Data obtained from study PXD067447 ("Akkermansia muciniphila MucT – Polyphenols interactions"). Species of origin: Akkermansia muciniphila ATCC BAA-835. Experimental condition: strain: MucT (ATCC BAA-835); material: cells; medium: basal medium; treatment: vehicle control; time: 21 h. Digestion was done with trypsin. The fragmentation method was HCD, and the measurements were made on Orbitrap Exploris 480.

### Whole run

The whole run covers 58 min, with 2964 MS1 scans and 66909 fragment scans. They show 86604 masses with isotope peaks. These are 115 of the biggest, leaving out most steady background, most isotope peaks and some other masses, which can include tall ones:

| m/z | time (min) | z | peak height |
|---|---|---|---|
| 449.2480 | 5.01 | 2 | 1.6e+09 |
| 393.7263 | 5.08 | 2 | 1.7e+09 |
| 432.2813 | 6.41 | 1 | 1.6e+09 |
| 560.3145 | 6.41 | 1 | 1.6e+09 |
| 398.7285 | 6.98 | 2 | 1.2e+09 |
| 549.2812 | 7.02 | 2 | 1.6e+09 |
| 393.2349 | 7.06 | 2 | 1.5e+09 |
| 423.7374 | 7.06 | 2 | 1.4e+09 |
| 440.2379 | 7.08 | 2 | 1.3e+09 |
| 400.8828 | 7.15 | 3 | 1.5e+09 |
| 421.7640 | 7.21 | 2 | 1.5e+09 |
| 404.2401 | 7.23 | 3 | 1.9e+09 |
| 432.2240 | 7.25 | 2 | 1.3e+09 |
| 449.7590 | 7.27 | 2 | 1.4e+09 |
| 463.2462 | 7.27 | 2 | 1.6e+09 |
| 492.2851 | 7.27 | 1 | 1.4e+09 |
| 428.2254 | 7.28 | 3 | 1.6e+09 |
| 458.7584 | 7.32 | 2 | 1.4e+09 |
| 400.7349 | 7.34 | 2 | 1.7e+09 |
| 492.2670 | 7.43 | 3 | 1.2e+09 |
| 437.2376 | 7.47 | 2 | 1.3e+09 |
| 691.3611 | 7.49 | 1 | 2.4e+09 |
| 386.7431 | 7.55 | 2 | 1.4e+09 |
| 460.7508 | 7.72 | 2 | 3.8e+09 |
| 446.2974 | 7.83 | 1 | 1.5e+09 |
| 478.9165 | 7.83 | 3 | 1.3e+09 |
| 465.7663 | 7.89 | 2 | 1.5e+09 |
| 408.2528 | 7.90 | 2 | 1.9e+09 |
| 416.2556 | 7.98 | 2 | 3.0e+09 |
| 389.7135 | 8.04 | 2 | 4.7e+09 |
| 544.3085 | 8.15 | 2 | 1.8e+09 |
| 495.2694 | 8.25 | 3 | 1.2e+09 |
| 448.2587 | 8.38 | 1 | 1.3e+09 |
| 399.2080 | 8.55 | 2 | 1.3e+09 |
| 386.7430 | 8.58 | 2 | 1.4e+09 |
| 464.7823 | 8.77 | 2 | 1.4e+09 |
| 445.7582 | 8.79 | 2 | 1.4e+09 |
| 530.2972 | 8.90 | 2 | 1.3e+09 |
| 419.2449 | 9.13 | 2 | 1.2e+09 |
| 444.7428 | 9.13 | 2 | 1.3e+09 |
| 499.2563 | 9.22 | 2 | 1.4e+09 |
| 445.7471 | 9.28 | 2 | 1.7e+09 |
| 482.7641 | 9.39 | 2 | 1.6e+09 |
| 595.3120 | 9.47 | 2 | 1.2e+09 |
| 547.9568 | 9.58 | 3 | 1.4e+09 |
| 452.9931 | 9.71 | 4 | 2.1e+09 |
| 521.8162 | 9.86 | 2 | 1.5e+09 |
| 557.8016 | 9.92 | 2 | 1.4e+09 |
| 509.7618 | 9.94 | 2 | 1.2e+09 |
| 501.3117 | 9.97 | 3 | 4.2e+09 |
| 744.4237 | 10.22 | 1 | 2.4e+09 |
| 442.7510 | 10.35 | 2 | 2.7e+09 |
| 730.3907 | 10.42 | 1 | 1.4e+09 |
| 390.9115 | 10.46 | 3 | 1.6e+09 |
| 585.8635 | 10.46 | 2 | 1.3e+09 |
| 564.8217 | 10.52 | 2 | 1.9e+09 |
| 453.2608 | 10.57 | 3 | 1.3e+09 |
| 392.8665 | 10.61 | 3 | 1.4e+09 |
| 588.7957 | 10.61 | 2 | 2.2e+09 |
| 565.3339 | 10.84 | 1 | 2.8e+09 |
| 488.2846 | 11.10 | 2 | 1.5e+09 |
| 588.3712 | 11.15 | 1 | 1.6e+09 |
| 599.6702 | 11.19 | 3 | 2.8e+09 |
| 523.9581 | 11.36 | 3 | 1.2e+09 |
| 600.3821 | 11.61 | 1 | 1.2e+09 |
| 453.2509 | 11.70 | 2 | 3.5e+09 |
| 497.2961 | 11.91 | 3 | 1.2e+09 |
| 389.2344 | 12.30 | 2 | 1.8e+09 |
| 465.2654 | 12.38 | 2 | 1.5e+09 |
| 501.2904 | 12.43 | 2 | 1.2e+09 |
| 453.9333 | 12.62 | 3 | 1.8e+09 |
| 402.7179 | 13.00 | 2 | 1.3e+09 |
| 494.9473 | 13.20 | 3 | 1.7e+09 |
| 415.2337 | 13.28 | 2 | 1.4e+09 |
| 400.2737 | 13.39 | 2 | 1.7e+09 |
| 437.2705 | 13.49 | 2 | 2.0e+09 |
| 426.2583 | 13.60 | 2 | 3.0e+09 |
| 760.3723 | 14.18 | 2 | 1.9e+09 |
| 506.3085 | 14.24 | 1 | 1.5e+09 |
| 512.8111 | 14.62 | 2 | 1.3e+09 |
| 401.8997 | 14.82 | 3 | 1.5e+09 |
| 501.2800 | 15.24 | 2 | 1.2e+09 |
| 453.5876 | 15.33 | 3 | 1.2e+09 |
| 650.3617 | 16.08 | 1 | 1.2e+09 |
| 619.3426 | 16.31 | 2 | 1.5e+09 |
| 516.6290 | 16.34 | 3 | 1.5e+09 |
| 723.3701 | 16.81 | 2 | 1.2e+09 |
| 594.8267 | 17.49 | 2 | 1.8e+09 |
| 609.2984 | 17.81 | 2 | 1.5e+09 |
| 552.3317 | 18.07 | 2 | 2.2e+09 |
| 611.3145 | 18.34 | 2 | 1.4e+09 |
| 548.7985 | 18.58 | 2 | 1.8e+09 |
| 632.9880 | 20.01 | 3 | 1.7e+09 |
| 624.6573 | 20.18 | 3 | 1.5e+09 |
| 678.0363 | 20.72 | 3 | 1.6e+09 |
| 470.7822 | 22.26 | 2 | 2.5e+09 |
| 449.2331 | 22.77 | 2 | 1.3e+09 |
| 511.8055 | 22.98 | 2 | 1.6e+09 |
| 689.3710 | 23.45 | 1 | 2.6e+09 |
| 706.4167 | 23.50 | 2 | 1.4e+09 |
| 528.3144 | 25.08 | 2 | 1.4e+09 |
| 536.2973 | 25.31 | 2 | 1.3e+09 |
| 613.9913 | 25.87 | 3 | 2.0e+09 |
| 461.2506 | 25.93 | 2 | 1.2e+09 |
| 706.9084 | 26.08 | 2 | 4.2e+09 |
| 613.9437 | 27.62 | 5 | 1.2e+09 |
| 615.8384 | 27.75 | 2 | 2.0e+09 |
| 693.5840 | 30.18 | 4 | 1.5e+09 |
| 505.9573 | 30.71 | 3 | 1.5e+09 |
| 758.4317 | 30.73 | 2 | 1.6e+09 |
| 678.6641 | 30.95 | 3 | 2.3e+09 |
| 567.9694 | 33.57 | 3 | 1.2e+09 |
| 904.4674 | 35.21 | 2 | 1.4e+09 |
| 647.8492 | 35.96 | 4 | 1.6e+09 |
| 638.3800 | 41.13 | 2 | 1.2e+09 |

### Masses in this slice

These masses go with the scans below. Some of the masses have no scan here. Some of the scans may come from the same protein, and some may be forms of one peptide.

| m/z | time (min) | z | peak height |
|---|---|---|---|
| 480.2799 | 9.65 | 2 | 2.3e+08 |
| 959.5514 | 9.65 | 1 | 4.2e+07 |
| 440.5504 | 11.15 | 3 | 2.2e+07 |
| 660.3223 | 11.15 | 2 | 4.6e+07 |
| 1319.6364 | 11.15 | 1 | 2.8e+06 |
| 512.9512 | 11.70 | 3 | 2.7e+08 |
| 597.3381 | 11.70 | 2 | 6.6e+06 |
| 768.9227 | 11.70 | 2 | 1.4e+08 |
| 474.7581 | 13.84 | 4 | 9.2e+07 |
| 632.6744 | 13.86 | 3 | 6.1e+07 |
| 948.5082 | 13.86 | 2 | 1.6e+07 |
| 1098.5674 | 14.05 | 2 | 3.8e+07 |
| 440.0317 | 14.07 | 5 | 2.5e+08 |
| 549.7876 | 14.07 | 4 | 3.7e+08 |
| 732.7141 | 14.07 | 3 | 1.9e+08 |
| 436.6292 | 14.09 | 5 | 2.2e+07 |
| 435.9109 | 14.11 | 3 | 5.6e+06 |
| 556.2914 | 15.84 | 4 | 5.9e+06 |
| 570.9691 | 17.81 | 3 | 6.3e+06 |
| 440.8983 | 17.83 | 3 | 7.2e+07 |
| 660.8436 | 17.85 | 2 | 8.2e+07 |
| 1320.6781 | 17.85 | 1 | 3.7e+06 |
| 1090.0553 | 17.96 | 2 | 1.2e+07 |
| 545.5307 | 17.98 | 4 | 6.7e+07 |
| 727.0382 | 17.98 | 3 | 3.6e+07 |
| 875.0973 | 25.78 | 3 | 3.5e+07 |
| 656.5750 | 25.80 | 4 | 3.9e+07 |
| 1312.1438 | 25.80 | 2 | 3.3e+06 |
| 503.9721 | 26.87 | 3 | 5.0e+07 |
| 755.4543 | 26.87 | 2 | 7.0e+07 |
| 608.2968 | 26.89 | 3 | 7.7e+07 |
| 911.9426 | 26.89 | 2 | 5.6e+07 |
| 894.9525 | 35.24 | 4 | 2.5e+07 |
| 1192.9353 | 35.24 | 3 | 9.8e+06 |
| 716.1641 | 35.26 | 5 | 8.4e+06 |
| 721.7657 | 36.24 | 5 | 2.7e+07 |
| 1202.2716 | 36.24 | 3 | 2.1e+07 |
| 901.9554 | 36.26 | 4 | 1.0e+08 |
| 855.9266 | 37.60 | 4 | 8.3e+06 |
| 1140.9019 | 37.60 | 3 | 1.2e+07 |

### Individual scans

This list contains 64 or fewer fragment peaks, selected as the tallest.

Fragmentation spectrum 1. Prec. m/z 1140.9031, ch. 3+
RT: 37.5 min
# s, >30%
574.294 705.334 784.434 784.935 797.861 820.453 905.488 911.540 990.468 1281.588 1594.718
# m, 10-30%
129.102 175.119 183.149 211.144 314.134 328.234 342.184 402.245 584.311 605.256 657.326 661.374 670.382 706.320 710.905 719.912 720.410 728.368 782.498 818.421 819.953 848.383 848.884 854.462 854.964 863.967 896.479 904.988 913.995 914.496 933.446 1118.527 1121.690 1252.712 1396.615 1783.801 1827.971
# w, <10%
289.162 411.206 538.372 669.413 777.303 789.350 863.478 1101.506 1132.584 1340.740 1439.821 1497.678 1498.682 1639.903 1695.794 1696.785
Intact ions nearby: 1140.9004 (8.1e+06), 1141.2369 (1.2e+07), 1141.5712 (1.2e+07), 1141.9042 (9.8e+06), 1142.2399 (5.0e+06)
Fragment annotation:
175.12 → y1 +R
289.16 → y2 +N
402.25 → y3 +L
574.29 → y5 +GD
705.33 → y6 +M
818.42 → y7 +I
933.45 → y8 +D
990.47 → y9 +G
1118.53 → y10 +Q
1281.59 → y11 +Y
1396.62 → y12 +D
1497.68 → y13 +T
1594.72 → y14 +P
797.86 → y14++
848.38 → y15++ +T
328.23 → b3 +KAK
538.37 → b5 +PI
669.41 → b6 +M
782.50 → b7 +L
911.54 → b8 +E
1252.71 → b11 +PIM
670.38 → b12++ +S
719.91 → b13++ +V
784.43 → b14++ +E
819.95 → b15++ +A
914.00 → b17++ +ST
1101.51 → y10-NH3
789.35 → y14-NH3++
661.37 → b12-H2O++
710.91 → b13-H2O++
854.46 → b16-H2O++
854.96 → b16-NH3++
904.99 → b17-H2O++
905.49 → b17-NH3++
183.15 → int(PI-CO)
211.14 → int(PI)
314.13 → int(PTD)
342.18 → int(PIM)
584.31 → int(PIMLE)
605.26 → int(PTDYQ)
657.33 → int(PIMSVE)
720.41 → b13++ 13C
784.94 → b14++ 13C
820.45 → b15++ 13C
848.88 → y15++ 13C
914.50 → b17++ 13C
1498.68 → y13 13C
Call: KAKPIMLEPIMSVEASTPTDYQGDIMGDLNR (near certain)
Source protein: Elongation factor G (fusA, B2UMU2)

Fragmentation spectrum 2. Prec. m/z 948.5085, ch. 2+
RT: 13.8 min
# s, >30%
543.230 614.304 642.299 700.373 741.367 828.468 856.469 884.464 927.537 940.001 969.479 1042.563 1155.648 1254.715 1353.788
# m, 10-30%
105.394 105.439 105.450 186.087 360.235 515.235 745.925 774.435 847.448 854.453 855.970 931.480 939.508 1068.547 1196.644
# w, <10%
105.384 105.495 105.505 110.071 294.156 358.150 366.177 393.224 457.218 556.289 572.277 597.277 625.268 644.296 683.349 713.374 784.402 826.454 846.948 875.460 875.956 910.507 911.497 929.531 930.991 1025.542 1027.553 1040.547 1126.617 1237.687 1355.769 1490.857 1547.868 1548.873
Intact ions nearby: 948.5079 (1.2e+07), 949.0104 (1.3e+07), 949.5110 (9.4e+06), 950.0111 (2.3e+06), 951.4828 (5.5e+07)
Fragment annotation:
360.24 → y3 +RGK
700.37 → y6 +PNE
828.47 → y7 +K
927.54 → y8 +V
1042.56 → y9 +D
1155.65 → y10 +I
1254.72 → y11 +V
1353.79 → y12 +V
1490.86 → y13 +H
745.93 → y13++
1547.87 → y14 +G
774.44 → y14++
855.97 → y15++ +Y
186.09 → b2 +GQ
543.23 → b5 +YGH
642.30 → b6 +V
741.37 → b7 +V
854.45 → b8 +I
969.48 → b9 +D
1068.55 → b10 +V
1196.64 → b11 +K
846.95 → b15++
875.46 → b16++ +G
683.35 → y6-NH3
910.51 → y8-NH3
1025.54 → y9-NH3
1237.69 → y11-NH3
847.45 → y15-NH3++
625.27 → b6-NH3
515.24 → a5
614.30 → a6
713.37 → a7
826.45 → a8
1040.55 → a10
939.51 → precursor-H2O++
940.00 → precursor-NH3++
294.16 → int(GHV)
358.15 → int(YGH)
393.22 → int(GHVV)
457.22 → int(YGHV)
110.07 → imm H
856.47 → y15++ 13C
875.96 → b16++ 13C
1548.87 → y14 13C
Call: GQYGHVVIDVKPNERGK (near certain)
Source protein: Elongation factor G (fusA, B2UMU2)

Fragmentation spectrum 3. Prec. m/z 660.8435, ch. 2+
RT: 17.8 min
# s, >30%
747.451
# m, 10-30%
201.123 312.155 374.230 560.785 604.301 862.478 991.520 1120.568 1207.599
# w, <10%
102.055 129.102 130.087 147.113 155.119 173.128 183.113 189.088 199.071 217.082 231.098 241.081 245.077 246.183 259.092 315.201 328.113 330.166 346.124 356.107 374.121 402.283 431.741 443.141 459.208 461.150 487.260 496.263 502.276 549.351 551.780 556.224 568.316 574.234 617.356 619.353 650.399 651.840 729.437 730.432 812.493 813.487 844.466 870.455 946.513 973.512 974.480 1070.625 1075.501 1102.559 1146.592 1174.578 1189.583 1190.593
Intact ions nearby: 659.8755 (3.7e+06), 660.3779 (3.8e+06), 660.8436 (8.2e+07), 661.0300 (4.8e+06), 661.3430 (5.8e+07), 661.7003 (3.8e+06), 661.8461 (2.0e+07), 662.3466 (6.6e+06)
Fragment annotation:
147.11 → y1 +K
246.18 → y2 +V
402.28 → y3 +R
549.35 → y4 +F
650.40 → y5 +T
747.45 → y6 +P
374.23 → y6++
862.48 → y7 +D
431.74 → y7++
991.52 → y8 +E
496.26 → y8++
1120.57 → y9 +E
560.79 → y9++
1207.60 → y10 +S
604.30 → y10++
201.12 → b2 +LS
330.17 → b3 +E
459.21 → b4 +E
574.23 → b5 +D
1075.50 → b9
1174.58 → b10 +V
129.10 → y1-H2O
130.09 → y1-NH3
729.44 → y6-H2O
844.47 → y7-H2O
973.51 → y8-H2O
487.26 → y8-H2O++
1102.56 → y9-H2O
551.78 → y9-H2O++
1189.58 → y10-H2O
183.11 → b2-H2O
312.16 → b3-H2O
556.22 → b5-H2O
173.13 → a2
651.84 → precursor-H2O++
189.09 → int(SE-CO)
199.07 → int(SE-H2O)
217.08 → int(SE)
231.10 → int(EE-CO)
241.08 → int(EE-H2O)
245.08 → int(ED)
259.09 → int(EE)
328.11 → int(SEE-H2O)
346.12 → int(SEE)
356.11 → int(EED-H2O)
374.12 → int(EED)
461.15 → int(SEED)
502.28 → int(PTFR)
102.06 → imm E
1190.59 → y10-H2O 13C
Call: LSEEDPTFRVK (near certain)
Source protein: Elongation factor G (fusA, B2UMU2)

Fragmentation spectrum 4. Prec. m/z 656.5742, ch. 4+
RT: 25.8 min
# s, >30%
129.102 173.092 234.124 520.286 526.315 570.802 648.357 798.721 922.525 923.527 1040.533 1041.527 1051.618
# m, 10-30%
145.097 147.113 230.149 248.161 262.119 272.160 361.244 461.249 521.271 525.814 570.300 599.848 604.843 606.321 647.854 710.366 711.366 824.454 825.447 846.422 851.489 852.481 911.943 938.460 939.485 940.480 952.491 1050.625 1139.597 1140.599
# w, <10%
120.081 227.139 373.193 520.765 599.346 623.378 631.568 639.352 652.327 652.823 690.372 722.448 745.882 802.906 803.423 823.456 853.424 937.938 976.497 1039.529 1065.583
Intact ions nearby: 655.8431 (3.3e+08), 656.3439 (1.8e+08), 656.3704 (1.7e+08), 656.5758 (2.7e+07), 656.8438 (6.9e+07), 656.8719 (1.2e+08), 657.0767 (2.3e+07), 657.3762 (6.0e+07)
Fragment annotation:
520.29 → y4
710.37 → y12++
745.88 → y13++ +A
802.91 → y14++ +N
846.42 → y15++ +S
911.94 → y16++ +M
798.72 → y21+++
230.15 → b2 +TK
652.33 → precursor-NH3++++
120.08 → imm F
Call: TKADQEKMSNALGRLSEEDPTFR (very likely)
Source protein: Elongation factor G (fusA, B2UMU2)
Likely interfering peptide: NFKAEVYVLTK, 2+, precursor 656.37. Ions: y1 147.11, y2 248.16, b2 262.12, y3 361.24, b4 461.25, y5 623.38, y6 722.45, y7 851.49, y8 922.53, y9 1050.63

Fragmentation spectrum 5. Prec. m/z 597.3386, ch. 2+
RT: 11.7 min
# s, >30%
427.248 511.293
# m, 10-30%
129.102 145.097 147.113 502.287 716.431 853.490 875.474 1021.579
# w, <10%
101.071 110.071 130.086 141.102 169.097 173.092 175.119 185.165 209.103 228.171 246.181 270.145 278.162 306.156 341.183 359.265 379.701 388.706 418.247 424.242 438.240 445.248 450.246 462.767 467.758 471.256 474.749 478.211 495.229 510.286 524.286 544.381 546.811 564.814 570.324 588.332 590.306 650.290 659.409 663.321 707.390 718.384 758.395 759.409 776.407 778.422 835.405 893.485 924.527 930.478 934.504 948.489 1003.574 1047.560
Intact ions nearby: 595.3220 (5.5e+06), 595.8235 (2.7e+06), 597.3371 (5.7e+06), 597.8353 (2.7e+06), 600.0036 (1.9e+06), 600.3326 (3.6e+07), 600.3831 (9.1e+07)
Fragment annotation:
147.11 → y1 +K
246.18 → y2 +V
359.27 → y3 +L
544.38 → y5 +GK
659.41 → y6 +D
716.43 → y7 +G
853.49 → y8 +H
427.25 → y8++
924.53 → y9 +A
462.77 → y9++
1021.58 → y10 +P
511.29 → y10++
546.81 → y11++ +A
173.09 → b2 +TA
270.15 → b3 +P
341.18 → b4 +A
650.29 → b7 +HGD
835.41 → b9 +GK
948.49 → b10 +L
474.75 → b10++
1047.56 → b11 +V
524.29 → b11++
129.10 → y1-H2O
130.09 → y1-NH3
228.17 → y2-H2O
418.25 → y8-H2O++
1003.57 → y10-H2O
502.29 → y10-H2O++
930.48 → b10-H2O
145.10 → a2
588.33 → precursor-H2O++
141.10 → int(AP-CO)
169.10 → int(AP)
209.10 → int(AH)
306.16 → int(PAH)
110.07 → imm H
Call: TAPAHGDGKLVK (near certain)
Source protein: Elongation factor G (fusA, B2UMU2)

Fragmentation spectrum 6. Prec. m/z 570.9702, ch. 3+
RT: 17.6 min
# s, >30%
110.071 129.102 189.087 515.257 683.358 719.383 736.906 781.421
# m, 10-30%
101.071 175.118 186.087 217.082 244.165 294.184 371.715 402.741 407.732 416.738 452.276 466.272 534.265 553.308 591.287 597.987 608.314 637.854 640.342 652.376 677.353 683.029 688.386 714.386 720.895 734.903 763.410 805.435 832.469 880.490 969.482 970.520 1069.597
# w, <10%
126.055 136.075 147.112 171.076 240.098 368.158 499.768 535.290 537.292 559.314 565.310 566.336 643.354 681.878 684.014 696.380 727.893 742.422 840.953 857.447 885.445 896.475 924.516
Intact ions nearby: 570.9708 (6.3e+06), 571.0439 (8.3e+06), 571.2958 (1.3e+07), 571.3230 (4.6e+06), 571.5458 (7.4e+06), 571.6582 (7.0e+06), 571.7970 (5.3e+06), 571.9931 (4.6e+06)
Against scan 2, the neutral mass is about 185.11 Da lighter. Shared peaks include that scan's b2 and b9. Shifted by that mass: scan 2's y3 to 175.12 (y1 here), y6 to 515.26 (y4 here), y7 to 643.35 (y5 here), y8 to 742.42 (y6 here), y9 to 857.45 (y7 here).
Fragment annotation:
175.12 → y1 +R
515.26 → y4 +PNE
643.35 → y5 +K
742.42 → y6 +V
371.72 → y6++
857.45 → y7 +D
970.52 → y8 +I
1069.60 → y9 +V
681.88 → y12++ +GHV
763.41 → y13++ +Y
186.09 → b2 +GQ
969.48 → b9
101.07 → imm Q
110.07 → imm H
136.08 → imm Y
Call: GQYGHVVIDVKPNER (near certain)
Source protein: Elongation factor G (fusA, B2UMU2)
Likely interfering peptide: YRVDGKLVEVATHPK, 3+, precursor 571.32. Ions: y1 147.11, y2 244.17, b4 534.27, y5 553.31, b5 591.29, y6 652.38, b6 719.38, y7 781.42, b7 832.47, y8 880.49

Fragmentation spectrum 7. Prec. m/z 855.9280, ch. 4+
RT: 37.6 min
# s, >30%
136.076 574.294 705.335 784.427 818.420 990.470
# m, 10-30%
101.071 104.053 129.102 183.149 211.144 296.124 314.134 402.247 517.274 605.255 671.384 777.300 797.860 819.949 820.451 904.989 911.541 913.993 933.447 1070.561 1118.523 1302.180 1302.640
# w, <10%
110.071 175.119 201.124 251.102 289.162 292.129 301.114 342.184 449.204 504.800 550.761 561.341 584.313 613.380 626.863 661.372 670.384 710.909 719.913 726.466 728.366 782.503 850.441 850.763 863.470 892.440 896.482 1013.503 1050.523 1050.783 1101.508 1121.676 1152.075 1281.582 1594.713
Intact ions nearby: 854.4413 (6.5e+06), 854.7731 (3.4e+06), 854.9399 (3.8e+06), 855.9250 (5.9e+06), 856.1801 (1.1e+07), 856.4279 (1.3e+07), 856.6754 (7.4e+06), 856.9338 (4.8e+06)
Same neutral mass as scan 1, at another charge and at about the same time. The peaks in common include that scan's y6, y7, y8, y9, y10, y11, y14 and y14++.
Fragment annotation:
175.12 → y1 +R
289.16 → y2 +N
402.25 → y3 +L
517.27 → y4 +D
574.29 → y5 +G
705.34 → y6 +M
818.42 → y7 +I
933.45 → y8 +D
990.47 → y9 +G
1118.52 → y10 +Q
1281.58 → y11 +Y
1594.71 → y14 +PTD
797.86 → y14++
782.50 → b7
911.54 → b8 +E
504.80 → b9++ +P
1121.68 → b10 +I
561.34 → b10++
626.86 → b11++ +M
670.38 → b12++ +S
719.91 → b13++ +V
784.43 → b14++ +E
819.95 → b15++ +A
863.47 → b16++ +S
913.99 → b17++ +T
1070.56 → b20++ +PTD
1101.51 → y10-NH3
550.76 → y10-H2O++
661.37 → b12-H2O++
710.91 → b13-H2O++
904.99 → b17-H2O++
183.15 → int(PI-CO)
211.14 → int(PI)
292.13 → int(YQ)
296.12 → int(PTD-H2O)
301.11 → int(QGD)
314.13 → int(PTD)
342.18 → int(PIM)
584.31 → int(PIMLE)
605.26 → int(PTDYQ)
101.07 → imm Q
104.05 → imm M
136.08 → imm Y
820.45 → b15++ 13C
Call: KAKPIMLEPIMSVEASTPTDYQGDIMGDLNR (near certain)
Source protein: Elongation factor G (fusA, B2UMU2)

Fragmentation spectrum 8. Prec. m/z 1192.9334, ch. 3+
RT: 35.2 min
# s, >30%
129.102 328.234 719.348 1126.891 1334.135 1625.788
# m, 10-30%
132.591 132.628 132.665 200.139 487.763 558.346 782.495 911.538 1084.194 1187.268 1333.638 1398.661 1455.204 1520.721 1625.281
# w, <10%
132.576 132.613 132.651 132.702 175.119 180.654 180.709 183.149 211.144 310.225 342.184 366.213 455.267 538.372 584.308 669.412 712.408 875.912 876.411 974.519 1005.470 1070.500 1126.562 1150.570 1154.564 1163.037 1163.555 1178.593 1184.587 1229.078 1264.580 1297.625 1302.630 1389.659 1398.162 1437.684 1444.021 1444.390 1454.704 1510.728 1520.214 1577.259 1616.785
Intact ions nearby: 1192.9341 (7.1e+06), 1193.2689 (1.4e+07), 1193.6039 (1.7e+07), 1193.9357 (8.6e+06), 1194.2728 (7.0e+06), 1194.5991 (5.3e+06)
Relative to scan 1, this peptide measures about 156.09 Da heavier. Shared peaks include that scan's b3, b5, b6, b7, b8 and y1. Shifted by that mass, divided by the ion's charge: that scan's y3 to 558.35 (y4 here), y7 to 974.52 (y8 here), y11 to 1437.68 (y12 here), y14++ to 875.91 (y15++ here).
Fragment annotation:
175.12 → y1 +R
558.35 → y4 +LNR
974.52 → y8
487.76 → y8++
1437.68 → y12
719.35 → y12++
875.91 → y15++ +PTD
1005.47 → y18++ +AST
1163.04 → y21++ +SVE
1333.64 → y24++ +PIM
1398.16 → y25++ +E
1454.70 → y26++ +L
1520.21 → y27++ +M
1625.28 → y29++ +PI
1126.56 → y30+++ +K
200.14 → b2 +KA
328.23 → b3 +K
538.37 → b5 +PI
669.41 → b6 +M
782.50 → b7 +L
911.54 → b8 +E
310.23 → b3-H2O
1187.27 → precursor-NH3+++
342.18 → int(PIM)
455.27 → int(PIML)
584.31 → int(PIMLE)
876.41 → y15++ 13C
1334.14 → y24++ 13C
1398.66 → y25++ 13C
1455.20 → y26++ 13C
1520.72 → y27++ 13C
Call: KAKPIMLEPIMSVEASTPTDYQGDIMGDLNRR (very likely)
Source protein: Elongation factor G (fusA, B2UMU2)

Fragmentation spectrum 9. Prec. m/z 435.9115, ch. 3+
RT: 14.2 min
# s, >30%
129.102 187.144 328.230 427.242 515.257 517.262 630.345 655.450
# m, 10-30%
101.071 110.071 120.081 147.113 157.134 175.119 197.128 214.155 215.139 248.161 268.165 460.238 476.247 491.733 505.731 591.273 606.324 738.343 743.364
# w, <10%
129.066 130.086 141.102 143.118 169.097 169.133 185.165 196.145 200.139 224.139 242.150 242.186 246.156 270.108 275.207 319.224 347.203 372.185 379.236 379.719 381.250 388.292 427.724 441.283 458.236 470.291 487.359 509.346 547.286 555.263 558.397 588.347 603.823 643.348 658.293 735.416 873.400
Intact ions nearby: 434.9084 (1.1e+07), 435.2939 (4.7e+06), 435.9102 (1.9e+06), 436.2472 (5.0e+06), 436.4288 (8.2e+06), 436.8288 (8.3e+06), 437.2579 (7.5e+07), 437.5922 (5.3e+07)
Fragment annotation:
175.12 → y1 +R
515.26 → y4 +PNE
643.35 → y5 +K
110.07 → imm H
Call: HVVIDVKPNER (long shot)
Source protein: Elongation factor G (fusA, B2UMU2), if the peptide is right

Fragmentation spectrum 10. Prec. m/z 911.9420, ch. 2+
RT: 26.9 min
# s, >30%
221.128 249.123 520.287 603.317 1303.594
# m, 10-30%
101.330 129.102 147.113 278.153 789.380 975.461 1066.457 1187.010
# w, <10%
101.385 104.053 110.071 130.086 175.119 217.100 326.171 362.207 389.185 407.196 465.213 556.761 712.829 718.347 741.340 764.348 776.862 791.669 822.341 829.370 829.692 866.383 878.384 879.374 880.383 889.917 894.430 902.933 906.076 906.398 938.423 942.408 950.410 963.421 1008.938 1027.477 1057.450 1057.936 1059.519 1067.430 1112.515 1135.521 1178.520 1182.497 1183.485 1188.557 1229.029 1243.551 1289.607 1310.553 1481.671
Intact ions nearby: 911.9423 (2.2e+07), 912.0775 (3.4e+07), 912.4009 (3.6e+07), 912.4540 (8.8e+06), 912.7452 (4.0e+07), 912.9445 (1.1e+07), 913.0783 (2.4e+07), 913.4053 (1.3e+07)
Fragment annotation:
175.12 → y1 +R
520.29 → y4 +PTF
764.35 → y6 +ED
1059.52 → b10
1188.56 → b11 +E
1303.59 → b12 +D
963.42 → y8-NH3
1289.61 → y11-NH3
902.93 → precursor-H2O++
104.05 → imm M
Call: MSNALGRLSEEDPTFR (very likely)
Source protein: Elongation factor G (fusA, B2UMU2)
Likely interfering peptide: TFICSEKEEDAGPTNHWADPVEMK, 3+, precursor 912.07. Ions: y1 147.11, b2 249.12, y2 278.15, b3 362.21, y3 407.20, b4 465.21, y5 603.32, y7 789.38, b8 938.42, y8 975.46, y9 1112.52, b10 1182.50, b12 1310.55, y13 1481.67

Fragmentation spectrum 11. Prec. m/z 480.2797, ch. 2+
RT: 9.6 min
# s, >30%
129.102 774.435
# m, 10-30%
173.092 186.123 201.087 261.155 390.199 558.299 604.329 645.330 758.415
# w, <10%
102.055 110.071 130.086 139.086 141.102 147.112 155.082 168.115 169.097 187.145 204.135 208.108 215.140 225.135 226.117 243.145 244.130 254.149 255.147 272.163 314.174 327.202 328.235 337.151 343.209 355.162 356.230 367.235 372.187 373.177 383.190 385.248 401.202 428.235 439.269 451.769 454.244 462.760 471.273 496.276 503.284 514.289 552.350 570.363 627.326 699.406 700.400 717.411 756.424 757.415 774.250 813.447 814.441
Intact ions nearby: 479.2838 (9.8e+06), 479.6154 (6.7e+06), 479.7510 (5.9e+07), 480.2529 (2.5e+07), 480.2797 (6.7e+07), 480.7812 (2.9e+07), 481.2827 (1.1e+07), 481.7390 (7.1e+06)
Fragment annotation:
147.11 → y1 +K
261.16 → y2 +N
390.20 → y3 +E
503.28 → y4 +I
604.33 → y5 +T
717.41 → y6 +L
774.44 → y7 +G
451.77 → y8++ +K
186.12 → b2 +GK
243.15 → b3 +G
356.23 → b4 +L
570.36 → b6 +TI
699.41 → b7 +E
813.45 → b8 +N
129.10 → y1-H2O
130.09 → y1-NH3
244.13 → y2-NH3
372.19 → y3-H2O
756.42 → y7-H2O
757.42 → y7-NH3
168.12 → b2-H2O
169.10 → b2-NH3
225.14 → b3-H2O
226.12 → b3-NH3
439.27 → b5-H2O
552.35 → b6-H2O
328.24 → a4
471.27 → precursor-H2O++
187.15 → int(LT-CO)
215.14 → int(LT)
102.06 → imm E
Call: GKGLTIENK (near certain)
Source protein: Elongation factor G (fusA, B2UMU2)

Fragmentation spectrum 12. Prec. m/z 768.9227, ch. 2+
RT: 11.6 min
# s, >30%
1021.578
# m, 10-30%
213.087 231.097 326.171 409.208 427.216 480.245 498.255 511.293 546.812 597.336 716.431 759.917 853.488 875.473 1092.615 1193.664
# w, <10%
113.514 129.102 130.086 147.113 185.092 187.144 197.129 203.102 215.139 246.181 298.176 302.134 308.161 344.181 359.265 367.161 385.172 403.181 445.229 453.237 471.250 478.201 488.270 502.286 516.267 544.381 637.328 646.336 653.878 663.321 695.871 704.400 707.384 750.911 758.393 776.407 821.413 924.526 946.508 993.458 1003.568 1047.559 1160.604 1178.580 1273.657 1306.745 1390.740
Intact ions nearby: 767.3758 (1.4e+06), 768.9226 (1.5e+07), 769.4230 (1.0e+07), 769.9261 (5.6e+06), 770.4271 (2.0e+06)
Compared with scan 5, the neutral mass is about 343.17 Da heavier. The two peak together, so the shorter may have broken off the longer in the ion source. Recurring here: that scan's y3, y5, y7, y8, y9, y10, y10++ and y11++. Shifted by that mass, divided by the ion's charge: that scan's b2 to 516.27 (b5 here), b7 to 993.46 (b10 here), b9 to 1178.58 (b12 here), b10++ to 646.34 (b13++ here), b11 to 1390.74 (b14 here).
Fragment annotation:
147.11 → y1 +K
246.18 → y2 +V
359.27 → y3 +L
544.38 → y5 +GK
716.43 → y7 +GD
853.49 → y8 +H
924.53 → y9 +A
1021.58 → y10 +P
511.29 → y10++
1092.62 → y11 +A
546.81 → y11++
1193.66 → y12 +T
597.34 → y12++
1306.75 → y13 +I
653.88 → y13++
704.40 → y14++ +T
231.10 → b2 +ET
344.18 → b3 +I
445.23 → b4 +T
516.27 → b5 +A
821.41 → b8 +PAH
993.46 → b10 +GD
1178.58 → b12 +GK
646.34 → b13++ +L
1390.74 → b14 +V
695.87 → b14++
129.10 → y1-H2O
130.09 → y1-NH3
1003.57 → y10-H2O
502.29 → y10-H2O++
213.09 → b2-H2O
326.17 → b3-H2O
427.22 → b4-H2O
498.26 → b5-H2O
1273.66 → b13-H2O
637.33 → b13-H2O++
203.10 → a2
488.27 → a5
759.92 → precursor-H2O++
187.14 → int(TI-CO)
197.13 → int(TI-H2O)
215.14 → int(TI)
478.20 → int(PAHGD)
Call: ETITAPAHGDGKLVK (near certain)
Source protein: Elongation factor G (fusA, B2UMU2)

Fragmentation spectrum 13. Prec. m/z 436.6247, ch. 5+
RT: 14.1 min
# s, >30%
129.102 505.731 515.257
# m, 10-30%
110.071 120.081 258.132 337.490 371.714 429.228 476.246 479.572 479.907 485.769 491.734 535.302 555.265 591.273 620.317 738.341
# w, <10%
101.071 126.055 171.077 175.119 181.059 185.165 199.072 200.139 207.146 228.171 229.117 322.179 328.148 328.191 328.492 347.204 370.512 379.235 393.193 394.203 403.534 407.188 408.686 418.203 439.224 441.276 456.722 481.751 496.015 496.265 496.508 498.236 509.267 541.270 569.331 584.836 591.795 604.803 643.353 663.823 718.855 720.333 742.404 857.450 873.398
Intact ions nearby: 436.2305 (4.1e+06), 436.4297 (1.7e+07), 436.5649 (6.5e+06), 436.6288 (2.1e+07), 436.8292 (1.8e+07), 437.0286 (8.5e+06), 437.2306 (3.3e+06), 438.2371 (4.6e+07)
Relative to scan 6, this peptide measures about 468.20 Da heavier. Shared peaks include scan 6's y1, y4, y5, y6++ and y7.
Fragment annotation:
175.12 → y1 +R
418.20 → y3 +NE
515.26 → y4 +P
258.13 → y4++
643.35 → y5 +K
322.18 → y5++
371.71 → y6++ +V
857.45 → y7 +D
429.23 → y7++
485.77 → y8++ +I
535.30 → y9++ +V
584.84 → y10++ +V
199.07 → b2 +(-17.03)-QS
498.24 → y4-NH3
181.06 → b2-H2O
171.08 → a2
101.07 → imm Q
110.07 → imm H
Call: (-17.03)-QSGGRGQYGHVVIDVKPNER (near certain)
Source protein: Elongation factor G (fusA, B2UMU2)
Likely interfering peptide: AKQIQFDETAR, 3+, precursor 436.23. Ions: b2 200.14, y3 347.20, y4 476.25, y5 591.27, y6 738.34

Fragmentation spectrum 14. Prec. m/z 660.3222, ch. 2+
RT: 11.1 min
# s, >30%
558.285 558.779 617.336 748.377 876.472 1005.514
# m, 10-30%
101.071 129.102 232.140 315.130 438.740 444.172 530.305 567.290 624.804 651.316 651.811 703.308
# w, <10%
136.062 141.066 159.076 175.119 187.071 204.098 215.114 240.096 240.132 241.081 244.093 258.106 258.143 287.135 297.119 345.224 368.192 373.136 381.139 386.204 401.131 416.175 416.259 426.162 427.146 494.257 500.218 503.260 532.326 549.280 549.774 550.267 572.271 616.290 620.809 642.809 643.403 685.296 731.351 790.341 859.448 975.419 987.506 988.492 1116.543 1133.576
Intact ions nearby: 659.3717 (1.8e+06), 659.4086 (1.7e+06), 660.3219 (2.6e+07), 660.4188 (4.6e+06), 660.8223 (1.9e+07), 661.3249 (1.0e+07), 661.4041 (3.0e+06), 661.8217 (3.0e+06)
Fragment annotation:
175.12 → y1 +R
232.14 → y2 +G
345.22 → y3 +L
416.26 → y4 +A
530.31 → y5 +N
617.34 → y6 +S
748.38 → y7 +M
876.47 → y8 +K
438.74 → y8++
1005.51 → y9 +E
503.26 → y9++
1133.58 → y10 +Q
567.29 → y10++
624.80 → y11++ +D
187.07 → b2 +AD
315.13 → b3 +Q
444.17 → b4 +E
572.27 → b5 +K
703.31 → b6 +M
790.34 → b7 +S
975.42 → b9 +NA
215.11 → y2-NH3
731.35 → y7-NH3
859.45 → y8-NH3
987.51 → y9-H2O
988.49 → y9-NH3
494.26 → y9-H2O++
1116.54 → y10-NH3
558.29 → y10-H2O++
558.78 → y10-NH3++
616.29 → y11-NH3++
297.12 → b3-H2O
426.16 → b4-H2O
427.15 → b4-NH3
685.30 → b6-H2O
159.08 → a2
287.14 → a3
416.18 → a4
651.32 → precursor-H2O++
651.81 → precursor-NH3++
240.10 → int(QE-H2O)
240.13 → int(EK-H2O)
244.09 → int(DQ)
258.11 → int(QE)
258.14 → int(EK)
368.19 → int(QEK-H2O)
373.14 → int(DQE)
386.20 → int(QEK)
101.07 → imm Q
Call: ADQEKMSNALGR (near certain)
Source protein: Elongation factor G (fusA, B2UMU2)

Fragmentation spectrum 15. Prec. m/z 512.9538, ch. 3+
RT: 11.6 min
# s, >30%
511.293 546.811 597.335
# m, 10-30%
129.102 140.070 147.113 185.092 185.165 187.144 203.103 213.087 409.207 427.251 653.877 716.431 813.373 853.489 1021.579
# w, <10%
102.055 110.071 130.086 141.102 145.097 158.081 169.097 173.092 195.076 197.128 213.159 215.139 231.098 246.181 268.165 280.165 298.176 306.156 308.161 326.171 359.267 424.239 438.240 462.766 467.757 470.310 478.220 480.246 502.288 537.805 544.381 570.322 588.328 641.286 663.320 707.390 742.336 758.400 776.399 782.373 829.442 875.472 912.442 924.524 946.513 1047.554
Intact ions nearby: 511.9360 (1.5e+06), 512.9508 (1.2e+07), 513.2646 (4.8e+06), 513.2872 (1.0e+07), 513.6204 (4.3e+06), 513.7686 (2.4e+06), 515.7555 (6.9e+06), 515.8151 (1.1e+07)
The same neutral mass as scan 12, at another charge and at about the same time. Recurring here: scan 12's y7, y8, y9, y10, y10++, y11++, y12++ and y13++.
Fragment annotation:
147.11 → y1 +K
246.18 → y2 +V
359.27 → y3 +L
544.38 → y5 +GK
716.43 → y7 +GD
853.49 → y8 +H
427.25 → y8++
924.52 → y9 +A
462.77 → y9++
1021.58 → y10 +P
511.29 → y10++
546.81 → y11++ +A
597.34 → y12++ +T
653.88 → y13++ +I
231.10 → b2 +ET
129.10 → y1-H2O
130.09 → y1-NH3
502.29 → y10-H2O++
537.81 → y11-H2O++
588.33 → y12-H2O++
213.09 → b2-H2O
326.17 → b3-H2O
102.06 → a1
203.10 → a2
141.10 → int(AP-CO)
145.10 → int(TA-CO)
169.10 → int(AP)
173.09 → int(TA)
185.17 → int(LV-CO)
187.14 → int(TI-CO)
197.13 → int(TI-H2O)
213.16 → int(LV)
215.14 → int(TI)
306.16 → int(PAH)
110.07 → imm H
Call: ETITAPAHGDGKLVK (near certain)
Source protein: Elongation factor G (fusA, B2UMU2)

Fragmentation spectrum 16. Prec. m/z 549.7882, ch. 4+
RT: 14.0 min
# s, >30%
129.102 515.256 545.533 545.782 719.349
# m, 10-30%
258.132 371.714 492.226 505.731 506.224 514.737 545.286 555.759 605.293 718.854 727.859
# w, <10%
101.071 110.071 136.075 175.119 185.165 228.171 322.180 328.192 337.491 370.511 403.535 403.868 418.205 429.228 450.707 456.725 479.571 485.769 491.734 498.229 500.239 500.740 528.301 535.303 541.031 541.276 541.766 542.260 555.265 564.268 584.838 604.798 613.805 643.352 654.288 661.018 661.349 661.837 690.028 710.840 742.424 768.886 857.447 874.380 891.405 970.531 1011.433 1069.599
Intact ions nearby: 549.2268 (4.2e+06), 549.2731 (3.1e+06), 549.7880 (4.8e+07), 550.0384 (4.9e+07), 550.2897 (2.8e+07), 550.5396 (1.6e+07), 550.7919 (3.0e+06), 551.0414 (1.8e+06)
Compared with scan 13, this peptide measures about 17.04 Da heavier. Recurring here: that scan's y5, y5++, y6++, y7, y7++, y8++, y9++ and y10++.
Fragment annotation:
175.12 → y1 +R
418.21 → y3 +NE
515.26 → y4 +P
258.13 → y4++
643.35 → y5 +K
322.18 → y5++
742.42 → y6 +V
371.71 → y6++
857.45 → y7 +D
429.23 → y7++
970.53 → y8 +I
485.77 → y8++
1069.60 → y9 +V
535.30 → y9++
584.84 → y10++ +V
661.02 → y18+++
690.03 → y19+++ +S
891.41 → b9
514.74 → b10++ +H
564.27 → b11++ +V
613.81 → b12++ +V
727.86 → b14++ +ID
498.23 → y4-NH3
874.38 → b9-NH3
1011.43 → b10-NH3
505.73 → b10-H2O++
506.22 → b10-NH3++
555.27 → b11-H2O++
555.76 → b11-NH3++
604.80 → b12-H2O++
605.29 → b12-NH3++
661.84 → b13-NH3++
718.85 → b14-H2O++
719.35 → b14-NH3++
768.89 → b15-NH3++
101.07 → a1
545.29 → precursor-H2O++++
545.53 → precursor-NH3++++
228.17 → int(VK)
110.07 → imm H
136.08 → imm Y
545.78 → precursor-NH3++++ 13C
661.35 → y18+++ 13C
Call: QSGGRGQYGHVVIDVKPNER (near certain)
Source protein: Elongation factor G (fusA, B2UMU2)

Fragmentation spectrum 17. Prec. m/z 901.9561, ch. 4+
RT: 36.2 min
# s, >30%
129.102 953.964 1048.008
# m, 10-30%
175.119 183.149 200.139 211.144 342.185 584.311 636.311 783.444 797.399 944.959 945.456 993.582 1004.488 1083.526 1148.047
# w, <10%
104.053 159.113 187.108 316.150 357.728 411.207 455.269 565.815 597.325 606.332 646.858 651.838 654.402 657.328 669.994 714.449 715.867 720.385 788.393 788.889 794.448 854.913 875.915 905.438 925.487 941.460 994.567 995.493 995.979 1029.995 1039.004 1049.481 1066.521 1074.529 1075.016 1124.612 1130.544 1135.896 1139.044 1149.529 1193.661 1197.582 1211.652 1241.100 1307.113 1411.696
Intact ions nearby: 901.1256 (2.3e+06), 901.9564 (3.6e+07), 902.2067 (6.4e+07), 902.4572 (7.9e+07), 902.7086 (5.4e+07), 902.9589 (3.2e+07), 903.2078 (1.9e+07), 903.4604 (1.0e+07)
Fragment annotation:
175.12 → y1 +R
714.45 → y5
357.73 → y5++
565.82 → y9++
651.84 → y11++ +GD
715.87 → y12++ +Q
797.40 → y13++ +Y
854.91 → y14++ +D
905.44 → y15++ +T
953.96 → y16++ +P
636.31 → y16+++
1004.49 → y17++ +T
669.99 → y17+++
1048.01 → y18++ +S
1083.53 → y19++ +A
1148.05 → y20++ +E
1197.58 → y21++ +V
1241.10 → y22++ +S
941.46 → y25+++ +PIM
1135.90 → y30+++
200.14 → b2 +AK
654.40 → b6
783.44 → b7 +E
993.58 → b9 +PI
1124.61 → b10 +M
1211.65 → b11 +S
606.33 → b11++
720.39 → b13++ +VE
788.39 → y13-H2O++
788.89 → y13-NH3++
944.96 → y16-H2O++
945.46 → y16-NH3++
995.98 → y17-NH3++
1039.00 → y18-H2O++
1075.02 → y19-NH3++
1139.04 → y20-H2O++
597.33 → b11-H2O++
646.86 → b12-H2O++
159.11 → int(SV-CO)
183.15 → int(PI-CO)
187.11 → int(SV)
211.14 → int(PI)
316.15 → int(SVE)
342.19 → int(PIM)
455.27 → int(PIML)
584.31 → int(PIMLE)
657.33 → int(PIMSVE)
104.05 → imm M
Call: AKPIMLEPIMSVEASTPTDYQGDIMGDLNRRR (near certain)
Source protein: Elongation factor G (fusA, B2UMU2)

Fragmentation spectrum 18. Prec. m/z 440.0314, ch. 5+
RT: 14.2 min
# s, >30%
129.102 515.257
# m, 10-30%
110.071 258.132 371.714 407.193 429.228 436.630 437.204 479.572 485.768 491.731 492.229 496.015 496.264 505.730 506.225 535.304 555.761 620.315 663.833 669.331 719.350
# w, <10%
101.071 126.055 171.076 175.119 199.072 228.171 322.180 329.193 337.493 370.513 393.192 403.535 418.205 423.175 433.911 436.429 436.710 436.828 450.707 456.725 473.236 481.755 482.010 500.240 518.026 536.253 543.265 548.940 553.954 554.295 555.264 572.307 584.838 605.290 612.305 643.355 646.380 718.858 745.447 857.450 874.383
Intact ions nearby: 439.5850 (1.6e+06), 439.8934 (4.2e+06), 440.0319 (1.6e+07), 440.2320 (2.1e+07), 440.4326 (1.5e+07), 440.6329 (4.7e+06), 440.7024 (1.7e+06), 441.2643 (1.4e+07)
Same neutral mass as scan 16, at another charge and at about the same time. Shared peaks include that scan's y5, y5++, y6++, y7, y7++, y8++, y9++ and y10++.
Fragment annotation:
175.12 → y1 +R
418.21 → y3 +NE
515.26 → y4 +P
258.13 → y4++
643.36 → y5 +K
322.18 → y5++
371.71 → y6++ +V
857.45 → y7 +D
429.23 → y7++
485.77 → y8++ +I
535.30 → y9++ +V
584.84 → y10++ +V
543.27 → b6
199.07 → b2-NH3
874.38 → b9-NH3
437.20 → b9-H2O++
505.73 → b10-H2O++
506.23 → b10-NH3++
555.26 → b11-H2O++
555.76 → b11-NH3++
605.29 → b12-NH3++
718.86 → b14-H2O++
719.35 → b14-NH3++
101.07 → a1
436.43 → precursor-H2O^5
436.63 → precursor-NH3^5
228.17 → int(VK)
110.07 → imm H
436.83 → precursor-NH3^5 13C
Call: QSGGRGQYGHVVIDVKPNER (near certain)
Source protein: Elongation factor G (fusA, B2UMU2)

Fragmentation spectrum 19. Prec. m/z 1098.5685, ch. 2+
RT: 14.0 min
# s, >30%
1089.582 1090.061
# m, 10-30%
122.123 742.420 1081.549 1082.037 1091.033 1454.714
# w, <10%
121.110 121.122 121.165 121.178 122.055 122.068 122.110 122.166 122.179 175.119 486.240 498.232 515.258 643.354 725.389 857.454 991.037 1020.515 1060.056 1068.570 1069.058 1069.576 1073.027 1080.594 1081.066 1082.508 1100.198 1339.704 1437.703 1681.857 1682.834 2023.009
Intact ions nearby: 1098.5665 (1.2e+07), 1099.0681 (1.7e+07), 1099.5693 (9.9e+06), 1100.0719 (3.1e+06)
The same neutral mass as scan 16, in a different charge state and at about the same time. Shared peaks include that scan's y1, y4, y5, y6 and y7.
Fragment annotation:
175.12 → y1 +R
515.26 → y4 +PNE
643.35 → y5 +K
742.42 → y6 +V
857.45 → y7 +D
991.04 → y18++
486.24 → b5
1339.70 → b13
1454.71 → b14 +D
1681.86 → b16 +VK
498.23 → y4-NH3
725.39 → y6-NH3
1437.70 → b14-NH3
1089.58 → precursor-H2O++
1090.06 → precursor-NH3++
Call: QSGGRGQYGHVVIDVKPNER (very likely)
Source protein: Elongation factor G (fusA, B2UMU2)

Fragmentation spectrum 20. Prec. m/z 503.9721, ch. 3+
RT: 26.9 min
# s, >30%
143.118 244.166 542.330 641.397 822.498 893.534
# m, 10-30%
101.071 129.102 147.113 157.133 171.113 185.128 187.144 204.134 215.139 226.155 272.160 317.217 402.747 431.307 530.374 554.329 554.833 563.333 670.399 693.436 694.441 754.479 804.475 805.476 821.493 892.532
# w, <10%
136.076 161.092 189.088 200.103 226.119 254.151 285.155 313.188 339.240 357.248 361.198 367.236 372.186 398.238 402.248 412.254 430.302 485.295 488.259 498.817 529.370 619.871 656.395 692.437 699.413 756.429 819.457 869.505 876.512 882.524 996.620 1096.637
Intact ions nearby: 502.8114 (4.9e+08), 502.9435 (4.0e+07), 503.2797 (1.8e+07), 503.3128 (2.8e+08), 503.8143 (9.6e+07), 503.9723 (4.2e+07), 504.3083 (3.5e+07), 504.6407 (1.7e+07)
Fragment annotation:
147.11 → y1 +K
244.17 → y2 +P
357.25 → y3 +I
542.33 → y6 +GGA
641.40 → y7 +V
754.48 → y8 +I
996.62 → y10 +NK
498.82 → y10++
563.33 → y11++ +E
619.87 → y12++ +I
670.40 → y13++ +T
171.11 → b2 +GL
272.16 → b3 +T
756.43 → b7
869.51 → b8 +I
129.10 → y1-H2O
226.16 → y2-H2O
339.24 → y3-H2O
554.33 → y11-H2O++
254.15 → b3-H2O
367.24 → b4-H2O
143.12 → a2
187.14 → int(LT-CO)
215.14 → int(LT)
285.16 → int(VGGA)
372.19 → int(ENK)
554.83 → y11-H2O++ 13C
Call: GLTIENKIVGGAIPK (near certain)
Source protein: Elongation factor G (fusA, B2UMU2)
Likely interfering peptide: IAQYVLLGK, 2+, precursor 502.81. Ions: b2 185.13, y2 204.13, b3 313.19, y3 317.22, y4 430.30, y5 529.37, y6 692.44

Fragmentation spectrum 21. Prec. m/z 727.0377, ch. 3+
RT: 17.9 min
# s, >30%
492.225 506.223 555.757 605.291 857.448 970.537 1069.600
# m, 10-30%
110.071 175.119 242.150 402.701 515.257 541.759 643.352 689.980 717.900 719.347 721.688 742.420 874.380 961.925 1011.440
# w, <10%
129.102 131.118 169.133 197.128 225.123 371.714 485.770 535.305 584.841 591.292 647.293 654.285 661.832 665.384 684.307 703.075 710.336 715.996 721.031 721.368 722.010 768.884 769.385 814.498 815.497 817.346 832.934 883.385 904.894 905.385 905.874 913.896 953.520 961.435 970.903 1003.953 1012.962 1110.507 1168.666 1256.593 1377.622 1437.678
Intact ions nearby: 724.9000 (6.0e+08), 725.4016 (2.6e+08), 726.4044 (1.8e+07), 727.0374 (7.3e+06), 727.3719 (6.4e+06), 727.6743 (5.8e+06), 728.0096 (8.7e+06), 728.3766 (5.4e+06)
The same neutral mass as scan 13, at another charge, but 4 min later. Recurring here: scan 13's y1, y4, y5, y6++, y7, y8++, y9++ and y10++.
Fragment annotation:
175.12 → y1 +R
515.26 → y4 +PNE
643.35 → y5 +K
742.42 → y6 +V
371.71 → y6++
857.45 → y7 +D
970.54 → y8 +I
485.77 → y8++
1069.60 → y9 +V
535.31 → y9++
1168.67 → y10 +V
584.84 → y10++
874.38 → b9
1011.44 → b10 +H
506.22 → b10++
1110.51 → b11 +V
555.76 → b11++
605.29 → b12++ +V
661.83 → b13++ +I
1437.68 → b14 +D
719.35 → b14++
768.88 → b15++ +V
832.93 → b16++ +K
710.34 → b14-H2O++
721.03 → precursor-H2O+++
721.37 → precursor-NH3+++
110.07 → imm H
769.39 → b15++ 13C
Call: (-17.03)-QSGGRGQYGHVVIDVKPNER (near certain)
Source protein: Elongation factor G (fusA, B2UMU2)

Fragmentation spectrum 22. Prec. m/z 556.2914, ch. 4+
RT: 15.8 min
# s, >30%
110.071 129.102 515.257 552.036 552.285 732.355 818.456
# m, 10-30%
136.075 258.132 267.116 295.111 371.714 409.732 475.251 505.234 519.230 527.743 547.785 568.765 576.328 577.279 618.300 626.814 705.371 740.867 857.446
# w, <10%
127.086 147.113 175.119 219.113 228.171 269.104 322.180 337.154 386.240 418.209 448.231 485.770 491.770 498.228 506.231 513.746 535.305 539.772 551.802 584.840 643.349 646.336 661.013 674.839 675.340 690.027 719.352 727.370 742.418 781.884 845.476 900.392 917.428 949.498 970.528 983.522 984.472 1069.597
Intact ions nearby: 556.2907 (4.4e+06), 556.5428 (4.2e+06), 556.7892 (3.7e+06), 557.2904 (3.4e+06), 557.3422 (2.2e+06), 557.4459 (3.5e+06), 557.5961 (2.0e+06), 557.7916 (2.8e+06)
Compared with scan 16, this peptide measures about 26.01 Da heavier. Shared peaks include scan 16's y7, y8, y8++, y9, y9++, y10++, y18+++ and y19+++. Moved by the same mass, divided by the ion's charge: that scan's b9 to 917.43, b10++ to 527.74, b11++ to 577.28, b12++ to 626.81, b14++ to 740.87.
Fragment annotation:
175.12 → y1 +R
418.21 → y3 +NE
515.26 → y4 +P
258.13 → y4++
643.35 → y5 +K
322.18 → y5++
742.42 → y6 +V
371.71 → y6++
857.45 → y7 +D
970.53 → y8 +I
485.77 → y8++
1069.60 → y9 +V
535.31 → y9++
584.84 → y10++ +V
661.01 → y18+++
690.03 → y19+++ +S
917.43 → b9
527.74 → b10++ +H
577.28 → b11++ +V
626.81 → b12++ +V
740.87 → b14++ +ID
498.23 → y4-NH3
576.33 → y10-NH3++
900.39 → b9-NH3
519.23 → b10-NH3++
568.77 → b11-NH3++
618.30 → b12-NH3++
674.84 → b13-NH3++
732.36 → b14-NH3++
781.88 → b15-NH3++
127.09 → a1
552.04 → precursor-NH3++++
228.17 → int(VK)
110.07 → imm H
136.08 → imm Y
552.29 → precursor-NH3++++ 13C
675.34 → b13-NH3++ 13C
Call: (+26.02)-QSGGRGQYGHVVIDVKPNER (likely)
Source protein: Elongation factor G (fusA, B2UMU2), if the peptide is right

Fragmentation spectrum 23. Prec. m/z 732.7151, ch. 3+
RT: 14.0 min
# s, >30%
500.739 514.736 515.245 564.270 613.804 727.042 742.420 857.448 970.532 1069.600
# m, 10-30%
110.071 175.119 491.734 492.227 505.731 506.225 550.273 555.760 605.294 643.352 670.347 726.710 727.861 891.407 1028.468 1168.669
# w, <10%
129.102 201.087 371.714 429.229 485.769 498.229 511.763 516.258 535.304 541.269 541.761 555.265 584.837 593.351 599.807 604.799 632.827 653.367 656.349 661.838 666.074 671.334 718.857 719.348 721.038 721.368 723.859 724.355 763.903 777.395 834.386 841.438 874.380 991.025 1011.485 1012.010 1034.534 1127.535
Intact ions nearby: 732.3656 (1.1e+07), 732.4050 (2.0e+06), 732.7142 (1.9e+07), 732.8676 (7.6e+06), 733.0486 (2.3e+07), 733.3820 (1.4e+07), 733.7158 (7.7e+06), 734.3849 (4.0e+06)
Same neutral mass as scan 16, at another charge and at about the same time. Shared peaks include that scan's y6++, y7, y7++, y8, y8++, y9, y9++ and y10++.
Fragment annotation:
175.12 → y1 +R
643.35 → y5
742.42 → y6 +V
371.71 → y6++
857.45 → y7 +D
429.23 → y7++
970.53 → y8 +I
485.77 → y8++
1069.60 → y9 +V
535.30 → y9++
1168.67 → y10 +V
584.84 → y10++
653.37 → y11++ +H
991.03 → y18++
1034.53 → y19++ +S
834.39 → b8
891.41 → b9 +G
1028.47 → b10 +H
514.74 → b10++
1127.54 → b11 +V
564.27 → b11++
613.80 → b12++ +V
670.35 → b13++ +I
727.86 → b14++ +D
777.40 → b15++ +V
841.44 → b16++ +K
498.23 → y4-NH3
874.38 → b9-NH3
505.73 → b10-H2O++
506.23 → b10-NH3++
555.27 → b11-H2O++
555.76 → b11-NH3++
604.80 → b12-H2O++
605.29 → b12-NH3++
661.84 → b13-NH3++
718.86 → b14-H2O++
719.35 → b14-NH3++
726.71 → precursor-H2O+++
727.04 → precursor-NH3+++
110.07 → imm H
Call: QSGGRGQYGHVVIDVKPNER (near certain)
Source protein: Elongation factor G (fusA, B2UMU2)

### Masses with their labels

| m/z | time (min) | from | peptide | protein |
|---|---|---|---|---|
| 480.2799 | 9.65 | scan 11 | GKGLTIENK | fusA |
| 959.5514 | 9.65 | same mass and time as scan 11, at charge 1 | GKGLTIENK | fusA |
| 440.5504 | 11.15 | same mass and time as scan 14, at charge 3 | ADQEKMSNALGR | fusA |
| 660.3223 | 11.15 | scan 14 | ADQEKMSNALGR | fusA |
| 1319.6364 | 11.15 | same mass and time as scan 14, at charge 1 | ADQEKMSNALGR | fusA |
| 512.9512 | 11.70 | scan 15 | ETITAPAHGDGKLVK | fusA |
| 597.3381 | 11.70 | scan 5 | TAPAHGDGKLVK | fusA |
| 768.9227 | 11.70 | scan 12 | ETITAPAHGDGKLVK | fusA |
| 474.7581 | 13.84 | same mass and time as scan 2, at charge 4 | GQYGHVVIDVKPNERGK | fusA |
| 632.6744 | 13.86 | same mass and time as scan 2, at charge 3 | GQYGHVVIDVKPNERGK | fusA |
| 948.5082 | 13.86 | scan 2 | GQYGHVVIDVKPNERGK | fusA |
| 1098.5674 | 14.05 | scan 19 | QSGGRGQYGHVVIDVKPNER | fusA |
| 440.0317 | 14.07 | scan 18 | QSGGRGQYGHVVIDVKPNER | fusA |
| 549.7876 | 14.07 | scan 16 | QSGGRGQYGHVVIDVKPNER | fusA |
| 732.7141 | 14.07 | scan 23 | QSGGRGQYGHVVIDVKPNER | fusA |
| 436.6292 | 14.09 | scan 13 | (-17.03)-QSGGRGQYGHVVIDVKPNER | fusA |
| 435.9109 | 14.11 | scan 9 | HVVIDVKPNER (only a guess) | fusA, if the peptide is right |
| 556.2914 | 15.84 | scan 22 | (+26.02)-QSGGRGQYGHVVIDVKPNER (uncertain) | fusA, if the peptide is right |
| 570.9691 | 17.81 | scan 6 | GQYGHVVIDVKPNER | fusA |
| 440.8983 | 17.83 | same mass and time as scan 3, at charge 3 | LSEEDPTFRVK | fusA |
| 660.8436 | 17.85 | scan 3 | LSEEDPTFRVK | fusA |
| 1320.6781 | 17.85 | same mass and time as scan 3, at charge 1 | LSEEDPTFRVK | fusA |
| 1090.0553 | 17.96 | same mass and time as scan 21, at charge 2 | (-17.03)-QSGGRGQYGHVVIDVKPNER | fusA |
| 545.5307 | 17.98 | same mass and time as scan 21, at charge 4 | (-17.03)-QSGGRGQYGHVVIDVKPNER | fusA |
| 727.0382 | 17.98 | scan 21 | (-17.03)-QSGGRGQYGHVVIDVKPNER | fusA |
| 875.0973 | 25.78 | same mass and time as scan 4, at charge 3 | TKADQEKMSNALGRLSEEDPTFR | fusA |
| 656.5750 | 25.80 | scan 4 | TKADQEKMSNALGRLSEEDPTFR | fusA |
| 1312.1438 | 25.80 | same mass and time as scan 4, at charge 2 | TKADQEKMSNALGRLSEEDPTFR | fusA |
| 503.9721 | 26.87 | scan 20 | GLTIENKIVGGAIPK | fusA |
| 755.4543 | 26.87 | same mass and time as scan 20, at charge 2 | GLTIENKIVGGAIPK | fusA |
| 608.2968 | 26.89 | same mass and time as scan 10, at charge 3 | MSNALGRLSEEDPTFR | fusA |
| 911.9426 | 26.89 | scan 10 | MSNALGRLSEEDPTFR | fusA |
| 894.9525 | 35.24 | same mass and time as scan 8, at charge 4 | KAKPIMLEPIMSVEASTPTDYQGDIMGDLNRR | fusA |
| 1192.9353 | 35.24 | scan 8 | KAKPIMLEPIMSVEASTPTDYQGDIMGDLNRR | fusA |
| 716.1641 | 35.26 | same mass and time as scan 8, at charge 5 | KAKPIMLEPIMSVEASTPTDYQGDIMGDLNRR | fusA |
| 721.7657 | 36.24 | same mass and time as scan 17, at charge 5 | AKPIMLEPIMSVEASTPTDYQGDIMGDLNRRR | fusA |
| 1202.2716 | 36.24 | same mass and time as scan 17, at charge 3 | AKPIMLEPIMSVEASTPTDYQGDIMGDLNRRR | fusA |
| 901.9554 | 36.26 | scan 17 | AKPIMLEPIMSVEASTPTDYQGDIMGDLNRRR | fusA |
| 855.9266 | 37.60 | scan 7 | KAKPIMLEPIMSVEASTPTDYQGDIMGDLNR | fusA |
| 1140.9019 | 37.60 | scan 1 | KAKPIMLEPIMSVEASTPTDYQGDIMGDLNR | fusA |

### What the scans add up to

- Scans 1, 2, 3, 4, 5, 6, 7, 8, 10, 11, 12, 13, 14, 15, 16, 17, 18, 19, 20, 21 and 23: 14 peptides of Elongation factor G (fusA, B2UMU2). These scans cover residues 439-463, 507-558 and 618-650 of its 715 residues. Scans 9 and 22 may belong here too.